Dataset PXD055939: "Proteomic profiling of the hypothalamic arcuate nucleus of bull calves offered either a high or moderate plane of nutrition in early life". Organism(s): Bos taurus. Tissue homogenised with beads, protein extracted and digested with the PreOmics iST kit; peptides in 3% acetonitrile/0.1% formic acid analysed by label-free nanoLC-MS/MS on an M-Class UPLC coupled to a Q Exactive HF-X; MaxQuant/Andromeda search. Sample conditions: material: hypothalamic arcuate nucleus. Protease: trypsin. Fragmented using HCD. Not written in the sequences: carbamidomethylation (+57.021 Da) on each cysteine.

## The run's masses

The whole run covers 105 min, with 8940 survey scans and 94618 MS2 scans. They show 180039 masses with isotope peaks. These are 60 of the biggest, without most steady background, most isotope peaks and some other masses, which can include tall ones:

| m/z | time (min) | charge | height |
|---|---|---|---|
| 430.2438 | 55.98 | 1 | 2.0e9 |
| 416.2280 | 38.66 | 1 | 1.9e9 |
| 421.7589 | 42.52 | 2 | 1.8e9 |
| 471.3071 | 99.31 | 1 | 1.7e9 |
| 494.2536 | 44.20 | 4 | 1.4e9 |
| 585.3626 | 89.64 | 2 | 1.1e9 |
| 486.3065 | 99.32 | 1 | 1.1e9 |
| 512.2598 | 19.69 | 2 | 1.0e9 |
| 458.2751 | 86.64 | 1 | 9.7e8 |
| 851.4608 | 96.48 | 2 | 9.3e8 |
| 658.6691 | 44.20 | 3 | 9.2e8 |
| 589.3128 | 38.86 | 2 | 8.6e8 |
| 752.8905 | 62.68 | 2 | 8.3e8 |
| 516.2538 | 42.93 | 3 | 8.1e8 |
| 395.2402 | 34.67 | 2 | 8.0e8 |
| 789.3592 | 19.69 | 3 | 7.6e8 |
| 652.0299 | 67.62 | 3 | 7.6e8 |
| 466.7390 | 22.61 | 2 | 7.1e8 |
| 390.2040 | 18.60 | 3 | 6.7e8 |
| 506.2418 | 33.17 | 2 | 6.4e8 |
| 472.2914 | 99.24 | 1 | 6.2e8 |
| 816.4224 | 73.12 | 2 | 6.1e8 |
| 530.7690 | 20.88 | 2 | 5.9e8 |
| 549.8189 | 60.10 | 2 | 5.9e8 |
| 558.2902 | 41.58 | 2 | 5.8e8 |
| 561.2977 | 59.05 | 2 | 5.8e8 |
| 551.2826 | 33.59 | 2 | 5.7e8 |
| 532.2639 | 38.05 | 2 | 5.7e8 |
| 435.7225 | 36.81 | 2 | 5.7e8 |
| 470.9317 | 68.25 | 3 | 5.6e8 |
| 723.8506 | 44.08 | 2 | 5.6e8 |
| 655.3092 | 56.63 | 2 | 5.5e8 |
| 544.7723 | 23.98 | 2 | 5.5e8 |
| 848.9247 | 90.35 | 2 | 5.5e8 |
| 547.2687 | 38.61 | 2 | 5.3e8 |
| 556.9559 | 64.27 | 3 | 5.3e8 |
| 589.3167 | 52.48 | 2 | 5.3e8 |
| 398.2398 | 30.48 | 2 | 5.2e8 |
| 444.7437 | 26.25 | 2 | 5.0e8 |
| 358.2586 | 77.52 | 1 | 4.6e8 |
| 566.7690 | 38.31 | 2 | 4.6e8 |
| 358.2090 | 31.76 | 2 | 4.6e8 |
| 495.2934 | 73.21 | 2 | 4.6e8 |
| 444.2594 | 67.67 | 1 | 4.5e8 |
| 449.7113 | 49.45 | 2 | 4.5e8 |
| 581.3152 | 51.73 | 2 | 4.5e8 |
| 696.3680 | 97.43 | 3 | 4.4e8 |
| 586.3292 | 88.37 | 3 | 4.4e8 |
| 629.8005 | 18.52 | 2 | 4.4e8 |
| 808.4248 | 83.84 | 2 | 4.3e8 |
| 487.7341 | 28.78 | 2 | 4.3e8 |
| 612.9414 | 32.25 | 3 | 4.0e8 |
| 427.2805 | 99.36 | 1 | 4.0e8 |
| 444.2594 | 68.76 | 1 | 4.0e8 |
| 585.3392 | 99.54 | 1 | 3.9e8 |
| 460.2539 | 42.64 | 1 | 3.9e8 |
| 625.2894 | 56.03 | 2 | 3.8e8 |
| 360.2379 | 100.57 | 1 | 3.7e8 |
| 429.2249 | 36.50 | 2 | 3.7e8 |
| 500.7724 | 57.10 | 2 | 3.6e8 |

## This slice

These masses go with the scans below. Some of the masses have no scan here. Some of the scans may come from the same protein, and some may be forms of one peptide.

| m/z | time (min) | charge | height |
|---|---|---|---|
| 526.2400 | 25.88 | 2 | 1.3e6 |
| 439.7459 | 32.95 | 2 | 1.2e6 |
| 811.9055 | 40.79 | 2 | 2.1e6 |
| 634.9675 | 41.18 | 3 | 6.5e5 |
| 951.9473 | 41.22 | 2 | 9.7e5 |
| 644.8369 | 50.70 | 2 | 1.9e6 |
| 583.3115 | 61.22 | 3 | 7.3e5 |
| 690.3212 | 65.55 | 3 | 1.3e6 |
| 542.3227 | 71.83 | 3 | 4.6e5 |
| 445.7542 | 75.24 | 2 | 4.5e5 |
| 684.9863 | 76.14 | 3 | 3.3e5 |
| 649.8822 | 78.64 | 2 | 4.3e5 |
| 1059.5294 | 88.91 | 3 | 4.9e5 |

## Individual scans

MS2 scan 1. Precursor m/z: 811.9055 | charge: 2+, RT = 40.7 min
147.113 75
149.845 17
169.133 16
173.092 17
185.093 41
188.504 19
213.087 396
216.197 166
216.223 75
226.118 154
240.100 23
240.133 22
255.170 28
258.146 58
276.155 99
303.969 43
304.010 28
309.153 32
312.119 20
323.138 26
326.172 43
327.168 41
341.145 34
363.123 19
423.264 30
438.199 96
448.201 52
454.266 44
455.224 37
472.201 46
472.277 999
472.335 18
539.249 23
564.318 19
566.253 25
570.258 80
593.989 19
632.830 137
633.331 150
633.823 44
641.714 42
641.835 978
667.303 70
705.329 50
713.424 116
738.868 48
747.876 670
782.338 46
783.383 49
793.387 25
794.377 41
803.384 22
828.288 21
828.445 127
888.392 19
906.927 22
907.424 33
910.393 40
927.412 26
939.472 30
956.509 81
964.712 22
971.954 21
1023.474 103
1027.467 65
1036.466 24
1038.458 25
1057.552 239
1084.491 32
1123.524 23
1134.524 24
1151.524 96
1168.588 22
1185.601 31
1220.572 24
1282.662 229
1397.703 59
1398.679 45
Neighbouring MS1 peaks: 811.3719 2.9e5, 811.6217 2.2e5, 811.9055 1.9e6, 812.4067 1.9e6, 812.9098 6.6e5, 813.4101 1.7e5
Best candidate: GAPDPQTQDAGIPVEK - 0.99
Protein: NAD-dependent protein deacylase sirtuin-5, mitochondrial (SIRT5, Q3ZBQ0)
Ion assignments: {"147.113": "y1", "185.093": "int. PD-CO", "213.087": "int. PD", "226.118": "b3", "258.146": "y2-H2O", "276.155": "y2", "309.153": "int. PQT-H2O", "323.138": "b4-H2O", "326.172": "int. PVE", "327.168": "int. PQT", "341.145": "b4", "438.199": "b5", "454.266": "y4-H2O", "455.224": "int. PQTQ", "472.277": "y4", "539.249": "int. PDPQT", "566.253": "b6", "632.830": "y12-H2O++", "633.331": "y12-NH3++", "641.835": "y12++", "667.303": "b7", "713.424": "y7", "738.868": "y14-H2O++", "747.876": "y14++", "783.383": "y15++", "803.384": "prec-NH3++", "828.445": "y8", "910.393": "b9", "939.472": "y9-NH3", "956.509": "y9", "1038.458": "b11", "1057.552": "y10", "1151.524": "b12", "1168.588": "y11-NH3", "1185.601": "y11", "1282.662": "y12", "1397.703": "y13"}

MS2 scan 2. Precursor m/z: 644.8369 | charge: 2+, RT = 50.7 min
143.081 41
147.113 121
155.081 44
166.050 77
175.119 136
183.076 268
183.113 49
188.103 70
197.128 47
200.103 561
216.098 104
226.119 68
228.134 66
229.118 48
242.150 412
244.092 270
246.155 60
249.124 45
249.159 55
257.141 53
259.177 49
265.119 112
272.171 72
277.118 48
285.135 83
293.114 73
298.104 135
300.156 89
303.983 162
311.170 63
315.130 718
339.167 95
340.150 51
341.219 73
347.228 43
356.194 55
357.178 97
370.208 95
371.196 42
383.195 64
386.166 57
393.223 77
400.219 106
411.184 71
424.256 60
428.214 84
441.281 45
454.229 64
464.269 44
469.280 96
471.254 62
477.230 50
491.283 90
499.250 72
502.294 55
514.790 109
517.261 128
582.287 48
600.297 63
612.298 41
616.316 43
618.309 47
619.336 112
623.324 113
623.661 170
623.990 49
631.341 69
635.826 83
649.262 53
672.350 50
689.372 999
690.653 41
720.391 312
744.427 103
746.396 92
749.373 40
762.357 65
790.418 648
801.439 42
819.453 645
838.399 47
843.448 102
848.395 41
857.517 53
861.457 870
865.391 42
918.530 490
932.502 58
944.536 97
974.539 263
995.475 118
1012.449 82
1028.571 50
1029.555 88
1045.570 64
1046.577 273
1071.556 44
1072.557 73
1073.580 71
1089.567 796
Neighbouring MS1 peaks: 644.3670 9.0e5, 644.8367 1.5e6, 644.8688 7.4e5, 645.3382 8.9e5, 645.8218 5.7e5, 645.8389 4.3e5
Best candidate: AQDLATPQAFAR - 0.99
Protein: NAD-dependent protein deacylase sirtuin-5, mitochondrial (SIRT5, Q3ZBQ0)
Ion assignments: {"175.119": "y1", "183.076": "b2-NH3", "200.103": "b2", "216.098": "int. QD-CO", "226.119": "int. PQ", "229.118": "int. DL", "244.092": "int. QD", "246.155": "y2", "298.104": "b3-NH3", "300.156": "int. DLA", "315.130": "b3", "357.178": "int. QDL", "393.223": "y3", "400.219": "a4", "411.184": "b4-NH3", "428.214": "b4", "471.254": "a5", "499.250": "b5", "582.287": "b6-H2O", "600.297": "b6", "635.826": "prec-H2O++", "672.350": "y6-NH3", "689.372": "y6", "790.418": "y7", "843.448": "y8-H2O", "861.457": "y8", "974.539": "y9", "1071.556": "y10-H2O", "1089.567": "y10"}
Apparently also in the isolation window: GAIQVVTQGSSLK, charge 2, m/z 644.37; its peaks: y1 147.113, b3 242.150, y3 347.228, b4 370.208, b5 469.280, y5 491.283, y6 619.336, y7 720.391, y8 819.453, y9 918.530, y10 1046.577

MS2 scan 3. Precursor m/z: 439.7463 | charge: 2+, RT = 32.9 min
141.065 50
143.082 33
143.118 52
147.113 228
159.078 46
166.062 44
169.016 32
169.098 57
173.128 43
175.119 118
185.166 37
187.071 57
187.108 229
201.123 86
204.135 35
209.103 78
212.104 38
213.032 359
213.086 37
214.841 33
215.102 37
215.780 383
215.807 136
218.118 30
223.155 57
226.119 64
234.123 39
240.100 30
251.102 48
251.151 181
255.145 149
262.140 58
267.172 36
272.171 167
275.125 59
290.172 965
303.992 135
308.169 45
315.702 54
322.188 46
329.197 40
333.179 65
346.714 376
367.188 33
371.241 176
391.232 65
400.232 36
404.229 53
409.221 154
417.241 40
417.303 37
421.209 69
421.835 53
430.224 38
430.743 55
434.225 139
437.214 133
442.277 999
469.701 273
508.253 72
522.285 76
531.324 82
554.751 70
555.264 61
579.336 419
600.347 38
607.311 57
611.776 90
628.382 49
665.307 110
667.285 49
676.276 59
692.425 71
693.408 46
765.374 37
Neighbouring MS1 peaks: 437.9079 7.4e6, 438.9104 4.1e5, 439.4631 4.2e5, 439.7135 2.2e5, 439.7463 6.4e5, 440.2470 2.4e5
Best candidate: no confident match

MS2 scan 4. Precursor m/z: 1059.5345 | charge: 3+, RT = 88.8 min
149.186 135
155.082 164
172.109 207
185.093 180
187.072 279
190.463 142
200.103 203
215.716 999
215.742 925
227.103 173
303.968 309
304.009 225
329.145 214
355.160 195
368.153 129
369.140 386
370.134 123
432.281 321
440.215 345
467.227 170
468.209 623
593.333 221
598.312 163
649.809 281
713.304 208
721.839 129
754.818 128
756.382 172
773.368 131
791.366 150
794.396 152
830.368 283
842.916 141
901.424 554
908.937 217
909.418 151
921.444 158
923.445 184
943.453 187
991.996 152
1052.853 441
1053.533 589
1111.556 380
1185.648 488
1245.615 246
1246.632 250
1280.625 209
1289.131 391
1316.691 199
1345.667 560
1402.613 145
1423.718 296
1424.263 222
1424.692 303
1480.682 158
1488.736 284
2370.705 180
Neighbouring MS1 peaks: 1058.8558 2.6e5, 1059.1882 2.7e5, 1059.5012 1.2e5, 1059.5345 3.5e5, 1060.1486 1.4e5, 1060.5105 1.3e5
Best candidate: QAEGVLSSQEYVLSHTEMPGTLQAADATIK picked at isotope +2 - 0.90
Protein: Spectrin beta chain (SPTBN2, A0AAA9TLS4)
Ion assignments: {"172.109": "a2", "200.103": "b2", "329.145": "b3", "368.153": "b4-H2O", "369.140": "b4-NH3", "432.281": "y4", "467.227": "b5-H2O", "468.209": "b5-NH3", "593.333": "y12++", "598.312": "b6", "921.444": "b17-NH3++", "1052.853": "prec-H2O+++", "1185.648": "y12", "1245.615": "y23++", "1280.625": "y24-NH3++", "1289.131": "y24++", "1316.691": "y13", "1345.667": "y25++", "1423.718": "y27++"}

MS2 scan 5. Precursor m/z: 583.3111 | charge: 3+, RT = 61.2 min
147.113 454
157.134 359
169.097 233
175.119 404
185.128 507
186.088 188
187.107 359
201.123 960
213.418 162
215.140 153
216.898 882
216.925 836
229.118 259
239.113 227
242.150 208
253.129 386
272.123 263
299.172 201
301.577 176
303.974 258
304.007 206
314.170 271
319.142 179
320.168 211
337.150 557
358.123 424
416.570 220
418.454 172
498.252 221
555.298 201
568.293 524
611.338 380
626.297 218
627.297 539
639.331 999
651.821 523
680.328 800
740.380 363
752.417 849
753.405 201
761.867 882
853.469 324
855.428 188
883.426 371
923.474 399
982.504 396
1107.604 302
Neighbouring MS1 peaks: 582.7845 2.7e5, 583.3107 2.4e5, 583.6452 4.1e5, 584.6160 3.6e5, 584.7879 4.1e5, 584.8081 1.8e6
Best candidate: VDGANALANGLIAGGHAAR - 0.90
Protein: Spectrin beta chain (SPTBN2, A0AAA9TLS4)
Ion assignments: {"175.119": "y1", "186.088": "int. AGG", "187.107": "a2", "242.150": "int. IAG", "272.123": "b3", "299.172": "int. NAL", "320.168": "y7++", "568.293": "y6", "639.331": "y7", "752.417": "y8", "855.428": "a10", "883.426": "b10", "1107.604": "y12"}
Apparently also in the isolation window: LAELLYDTTK, charge 2, m/z 583.82; its peaks: y1 147.113, b2 185.128, b3 314.170, y5 627.297, y6 740.380, y7 853.469, y8 982.504

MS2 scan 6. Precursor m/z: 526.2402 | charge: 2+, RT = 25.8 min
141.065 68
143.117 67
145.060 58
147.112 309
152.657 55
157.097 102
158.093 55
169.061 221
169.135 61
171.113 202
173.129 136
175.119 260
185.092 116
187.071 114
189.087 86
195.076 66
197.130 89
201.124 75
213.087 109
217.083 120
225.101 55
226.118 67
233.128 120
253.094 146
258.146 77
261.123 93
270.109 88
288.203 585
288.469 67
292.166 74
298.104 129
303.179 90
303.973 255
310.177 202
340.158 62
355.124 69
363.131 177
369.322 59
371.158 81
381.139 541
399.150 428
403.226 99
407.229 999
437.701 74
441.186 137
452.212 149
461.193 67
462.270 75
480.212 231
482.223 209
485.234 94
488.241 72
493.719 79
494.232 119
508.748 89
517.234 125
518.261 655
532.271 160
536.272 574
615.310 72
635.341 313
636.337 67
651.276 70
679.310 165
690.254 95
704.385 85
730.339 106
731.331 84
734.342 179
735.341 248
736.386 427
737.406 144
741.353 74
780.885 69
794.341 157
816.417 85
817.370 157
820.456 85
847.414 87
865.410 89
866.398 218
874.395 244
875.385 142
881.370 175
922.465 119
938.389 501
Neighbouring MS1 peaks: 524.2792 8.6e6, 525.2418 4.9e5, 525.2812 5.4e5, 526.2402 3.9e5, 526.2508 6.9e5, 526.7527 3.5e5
Best candidate: LGSDM(+15.99)EDLR - 0.99
Protein: Apolipoprotein E (APOE, Q03247)
Ion assignments: {"143.117": "a2", "158.093": "y1-NH3", "171.113": "b2", "175.119": "y1", "258.146": "b3", "288.203": "y2", "340.158": "y5++", "403.226": "y3", "441.186": "y7++", "461.193": "y8-NH3++", "517.234": "prec-H2O++", "532.271": "y4", "615.310": "y5-CH4SO", "679.310": "y5", "730.339": "y6-CH4SO", "794.341": "y6", "817.370": "y7-CH4SO", "874.395": "y8-CH4SO", "881.370": "y7", "938.389": "y8"}

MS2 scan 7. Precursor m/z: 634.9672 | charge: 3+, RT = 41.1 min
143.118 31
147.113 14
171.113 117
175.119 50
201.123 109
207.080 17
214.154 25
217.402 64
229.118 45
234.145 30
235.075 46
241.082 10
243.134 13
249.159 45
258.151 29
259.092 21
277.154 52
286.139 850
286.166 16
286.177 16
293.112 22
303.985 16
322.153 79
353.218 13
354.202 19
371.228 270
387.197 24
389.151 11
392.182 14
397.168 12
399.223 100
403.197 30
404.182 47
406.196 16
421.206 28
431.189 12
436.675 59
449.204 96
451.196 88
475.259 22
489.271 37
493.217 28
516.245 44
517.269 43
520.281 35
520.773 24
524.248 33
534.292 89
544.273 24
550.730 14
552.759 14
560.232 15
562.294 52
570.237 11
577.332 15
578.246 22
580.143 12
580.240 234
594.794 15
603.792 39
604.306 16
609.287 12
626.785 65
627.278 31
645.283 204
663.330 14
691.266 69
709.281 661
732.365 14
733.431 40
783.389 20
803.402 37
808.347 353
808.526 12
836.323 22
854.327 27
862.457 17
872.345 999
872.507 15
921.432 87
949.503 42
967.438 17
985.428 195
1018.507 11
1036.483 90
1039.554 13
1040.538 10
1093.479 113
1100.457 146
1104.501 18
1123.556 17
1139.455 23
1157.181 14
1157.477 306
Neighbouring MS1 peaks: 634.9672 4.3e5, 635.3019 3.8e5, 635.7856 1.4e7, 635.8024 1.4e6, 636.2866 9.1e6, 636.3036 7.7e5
Best candidate: EELEGQLGPM(+15.99)AQETQAR - 0.90
Protein: Apolipoprotein E (APOE, Q03247)
Ion assignments: {"175.119": "y1", "241.082": "b2-H2O", "259.092": "b2", "475.259": "y4", "524.248": "y9++", "552.759": "y10++", "604.306": "y5", "732.365": "y6", "803.402": "y7", "1104.501": "y10"}
Apparently also in the isolation window: LGDLYEEEM(+15.99)R, charge 2, m/z 635.78; its peaks: b2 171.113, b3 286.139, y2 322.153, b4 399.223, y3 451.196, y4 580.240, y5 709.281, y6 872.345, y7 985.428, y8 1100.457, y9 1157.477

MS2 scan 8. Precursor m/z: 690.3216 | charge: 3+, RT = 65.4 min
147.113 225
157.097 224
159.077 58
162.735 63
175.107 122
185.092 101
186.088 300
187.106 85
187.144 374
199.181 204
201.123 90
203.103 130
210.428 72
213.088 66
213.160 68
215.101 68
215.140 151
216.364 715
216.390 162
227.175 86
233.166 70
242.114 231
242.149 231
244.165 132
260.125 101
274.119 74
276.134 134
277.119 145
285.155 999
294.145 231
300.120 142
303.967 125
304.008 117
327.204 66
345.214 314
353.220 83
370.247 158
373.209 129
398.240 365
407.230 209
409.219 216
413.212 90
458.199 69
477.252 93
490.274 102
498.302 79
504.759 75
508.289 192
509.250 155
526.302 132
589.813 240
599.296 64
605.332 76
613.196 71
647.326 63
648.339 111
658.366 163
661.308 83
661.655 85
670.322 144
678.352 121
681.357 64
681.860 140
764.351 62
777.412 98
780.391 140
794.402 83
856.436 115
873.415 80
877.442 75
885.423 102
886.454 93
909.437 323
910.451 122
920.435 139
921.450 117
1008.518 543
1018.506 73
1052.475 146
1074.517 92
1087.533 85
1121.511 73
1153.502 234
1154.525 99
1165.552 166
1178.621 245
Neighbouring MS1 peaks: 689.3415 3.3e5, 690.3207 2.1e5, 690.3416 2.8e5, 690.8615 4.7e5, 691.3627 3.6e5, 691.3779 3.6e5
Best candidate: SPDWLMHQGPPDTAEM(+15.99)IK - 0.90
Protein: Alpha-ketoglutarate dehydrogenase component 4 (KGD4, P82908)
Ion assignments: {"147.113": "y1", "157.097": "a2", "185.092": "b2", "260.125": "y4-NH3++", "300.120": "b3", "407.230": "y3", "477.252": "y9-CH4SO++", "509.250": "y9++", "661.308": "y12-H2O++", "670.322": "y12++", "885.423": "y15++", "920.435": "y8", "1052.475": "b9", "1074.517": "y10"}

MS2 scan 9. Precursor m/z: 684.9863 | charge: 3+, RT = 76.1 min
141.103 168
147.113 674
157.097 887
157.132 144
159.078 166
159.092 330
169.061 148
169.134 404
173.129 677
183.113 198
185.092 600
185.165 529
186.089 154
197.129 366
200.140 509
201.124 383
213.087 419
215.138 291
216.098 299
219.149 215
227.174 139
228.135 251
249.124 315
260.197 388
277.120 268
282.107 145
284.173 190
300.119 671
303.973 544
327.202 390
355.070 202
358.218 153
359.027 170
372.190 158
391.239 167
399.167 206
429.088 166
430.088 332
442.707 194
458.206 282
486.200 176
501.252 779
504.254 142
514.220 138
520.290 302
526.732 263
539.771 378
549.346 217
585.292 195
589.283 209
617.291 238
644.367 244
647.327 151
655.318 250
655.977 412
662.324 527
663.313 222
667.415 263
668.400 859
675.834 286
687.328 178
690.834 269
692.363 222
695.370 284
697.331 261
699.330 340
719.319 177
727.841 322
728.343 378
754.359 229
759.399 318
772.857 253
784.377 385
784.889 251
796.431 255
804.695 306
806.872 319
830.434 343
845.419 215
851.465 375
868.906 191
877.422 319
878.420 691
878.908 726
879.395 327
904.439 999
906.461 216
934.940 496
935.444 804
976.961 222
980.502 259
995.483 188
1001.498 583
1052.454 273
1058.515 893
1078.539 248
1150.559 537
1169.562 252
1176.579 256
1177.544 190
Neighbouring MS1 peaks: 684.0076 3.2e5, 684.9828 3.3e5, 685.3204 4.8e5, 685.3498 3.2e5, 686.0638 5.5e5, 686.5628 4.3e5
Relative to scan 8, this peptide measures about 16.01 Da lighter. Shared peaks include scan 8's b2, b3, b9 and y1. Shifted by that mass, divided by the ion's charge: that scan's y8 to 904.439, y9++ to 501.252, y10 to 1058.515, y12++ to 662.324, y15++ to 877.422.
Best candidate: SPDWLMHQGPPDTAEMIK - 0.99
Protein: Alpha-ketoglutarate dehydrogenase component 4 (KGD4, P82908)
Ion assignments: {"147.113": "y1", "157.097": "a2", "159.092": "imm. W", "185.092": "b2", "260.197": "y2", "282.107": "b3-H2O", "300.119": "b3", "391.239": "y3", "399.167": "int. PDW", "458.206": "a4", "486.200": "b4", "501.252": "y9++", "526.732": "b9++", "655.977": "y17+++", "662.324": "y12++", "692.363": "y6", "719.319": "y13-NH3++", "727.841": "y13++", "728.343": "y13++ 13C", "784.377": "y14++", "868.906": "y15-NH3++", "877.422": "y15++", "904.439": "y8", "934.940": "y16++", "935.444": "y16++ 13C", "1001.498": "y9", "1052.454": "b9", "1058.515": "y10", "1169.562": "y11-NH3"}

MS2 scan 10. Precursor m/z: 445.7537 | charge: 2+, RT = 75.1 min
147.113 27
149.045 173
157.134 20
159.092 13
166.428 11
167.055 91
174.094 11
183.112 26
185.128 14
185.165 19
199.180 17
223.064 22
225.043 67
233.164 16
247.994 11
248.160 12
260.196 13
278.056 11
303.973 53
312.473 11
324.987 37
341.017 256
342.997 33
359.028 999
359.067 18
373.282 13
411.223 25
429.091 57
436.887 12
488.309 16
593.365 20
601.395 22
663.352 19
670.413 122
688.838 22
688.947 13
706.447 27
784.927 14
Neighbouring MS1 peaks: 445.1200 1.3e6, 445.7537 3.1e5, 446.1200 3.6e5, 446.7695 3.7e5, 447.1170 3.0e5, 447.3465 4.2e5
Best candidate: MTGLDLLK - 0.90
Protein: Small ribosomal subunit protein mS22 (MRPS22, P82649)
Ion assignments: {"147.113": "y1", "260.196": "y2", "373.282": "y3", "488.309": "y4", "601.395": "y5"}

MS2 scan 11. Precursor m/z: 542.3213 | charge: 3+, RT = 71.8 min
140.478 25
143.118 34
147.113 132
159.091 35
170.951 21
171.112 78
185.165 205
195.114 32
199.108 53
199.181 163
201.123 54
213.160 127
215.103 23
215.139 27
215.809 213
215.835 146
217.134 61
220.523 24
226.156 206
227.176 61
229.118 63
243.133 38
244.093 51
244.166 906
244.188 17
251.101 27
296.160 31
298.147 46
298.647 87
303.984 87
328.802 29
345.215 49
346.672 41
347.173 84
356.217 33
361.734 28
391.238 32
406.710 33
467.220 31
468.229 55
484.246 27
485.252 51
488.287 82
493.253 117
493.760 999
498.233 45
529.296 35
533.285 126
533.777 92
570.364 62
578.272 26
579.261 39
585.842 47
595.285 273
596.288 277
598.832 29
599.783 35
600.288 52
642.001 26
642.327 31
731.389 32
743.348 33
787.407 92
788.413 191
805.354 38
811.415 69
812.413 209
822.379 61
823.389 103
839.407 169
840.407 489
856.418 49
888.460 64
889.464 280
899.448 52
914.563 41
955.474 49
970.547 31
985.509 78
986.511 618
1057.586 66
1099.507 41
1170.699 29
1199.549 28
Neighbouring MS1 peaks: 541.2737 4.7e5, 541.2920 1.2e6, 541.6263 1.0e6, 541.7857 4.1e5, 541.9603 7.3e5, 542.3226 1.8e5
Best candidate: LLEVLSGETLPKPTK - 0.85; else LLEVLSGETLPKTPK - 0.05
The peaks leave doubt about the order of one residue pair.
Protein: Spectrin beta chain (SPTBN2, A0AAA9TLS4)
Ion assignments under the best match: {"147.113": "y1", "199.181": "a2", "227.176": "b2", "345.215": "y3", "356.217": "b3", "529.296": "y10++", "570.364": "y5", "585.842": "y11++", "970.547": "y9", "1057.586": "y10"}

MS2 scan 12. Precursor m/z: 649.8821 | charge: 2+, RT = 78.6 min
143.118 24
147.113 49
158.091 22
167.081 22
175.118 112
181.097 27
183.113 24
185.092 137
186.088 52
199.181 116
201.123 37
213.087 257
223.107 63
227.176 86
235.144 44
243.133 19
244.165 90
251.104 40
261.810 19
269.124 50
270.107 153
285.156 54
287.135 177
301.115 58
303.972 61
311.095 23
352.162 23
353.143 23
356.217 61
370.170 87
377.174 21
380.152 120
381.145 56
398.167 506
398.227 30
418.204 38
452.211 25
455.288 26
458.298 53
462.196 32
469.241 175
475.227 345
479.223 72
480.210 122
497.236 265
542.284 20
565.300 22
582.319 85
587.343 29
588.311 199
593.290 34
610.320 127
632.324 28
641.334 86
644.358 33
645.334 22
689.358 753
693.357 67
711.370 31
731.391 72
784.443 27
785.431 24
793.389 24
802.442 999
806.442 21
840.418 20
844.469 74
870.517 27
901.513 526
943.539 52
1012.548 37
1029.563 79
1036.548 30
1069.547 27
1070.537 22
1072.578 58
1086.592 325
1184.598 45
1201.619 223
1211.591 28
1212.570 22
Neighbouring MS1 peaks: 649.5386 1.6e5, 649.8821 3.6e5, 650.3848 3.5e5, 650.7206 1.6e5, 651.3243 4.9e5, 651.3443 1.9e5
Relative to scan 11, this peptide measures about 326.19 Da lighter. Recurring here: scan 11's b2, b3 and y1. Shifted by that mass: scan 11's y5 to 244.165 (y2 here), y9 to 644.358 (y6 here), y10 to 731.391 (y7 here).
Best candidate: LLEVLSGETLPK - 0.90
Protein: Spectrin beta chain (SPTBN2, A0AAA9TLS4)
Ion assignments: {"147.113": "y1", "199.181": "a2", "227.176": "b2", "244.165": "y2", "356.217": "b3", "455.288": "b4", "458.298": "y4", "587.343": "y5", "644.358": "y6", "731.391": "y7", "844.469": "y8", "943.539": "y9", "1072.578": "y10"}

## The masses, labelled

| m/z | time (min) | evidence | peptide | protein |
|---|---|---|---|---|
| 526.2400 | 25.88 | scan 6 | LGSDM(+15.99)EDLR | APOE |
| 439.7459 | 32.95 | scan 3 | unknown | - |
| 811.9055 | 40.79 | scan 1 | GAPDPQTQDAGIPVEK | SIRT5 |
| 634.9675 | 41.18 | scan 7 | EELEGQLGPM(+15.99)AQETQAR | APOE |
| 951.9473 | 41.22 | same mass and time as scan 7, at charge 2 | EELEGQLGPM(+15.99)AQETQAR | APOE |
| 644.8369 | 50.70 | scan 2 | AQDLATPQAFAR | SIRT5 |
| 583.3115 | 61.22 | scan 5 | VDGANALANGLIAGGHAAR | SPTBN2 |
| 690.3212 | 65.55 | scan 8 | SPDWLMHQGPPDTAEM(+15.99)IK | KGD4 |
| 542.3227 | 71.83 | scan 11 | LLEVLSGETLPKPTK | SPTBN2 |
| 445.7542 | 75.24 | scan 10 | MTGLDLLK | MRPS22 |
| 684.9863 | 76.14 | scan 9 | SPDWLMHQGPPDTAEMIK | KGD4 |
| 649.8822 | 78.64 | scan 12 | LLEVLSGETLPK | SPTBN2 |
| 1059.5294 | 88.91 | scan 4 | QAEGVLSSQEYVLSHTEMPGTLQAADATIK picked at isotope +2 | SPTBN2 |

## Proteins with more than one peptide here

- Scans 1 and 2: 2 peptides of NAD-dependent protein deacylase sirtuin-5, mitochondrial (SIRT5, Q3ZBQ0). These scans cover residues 82-93 and 188-203 of its 310 residues.
- Scans 4, 5, 11 and 12: 4 peptides of Spectrin beta chain (SPTBN2, A0AAA9TLS4). These scans cover residues 122-136, 1211-1240 and 1779-1797 of its 2413 residues.
- Scans 6 and 7: 2 peptides of Apolipoprotein E (APOE, Q03247). These scans cover residues 93-109 and 121-129 of its 316 residues.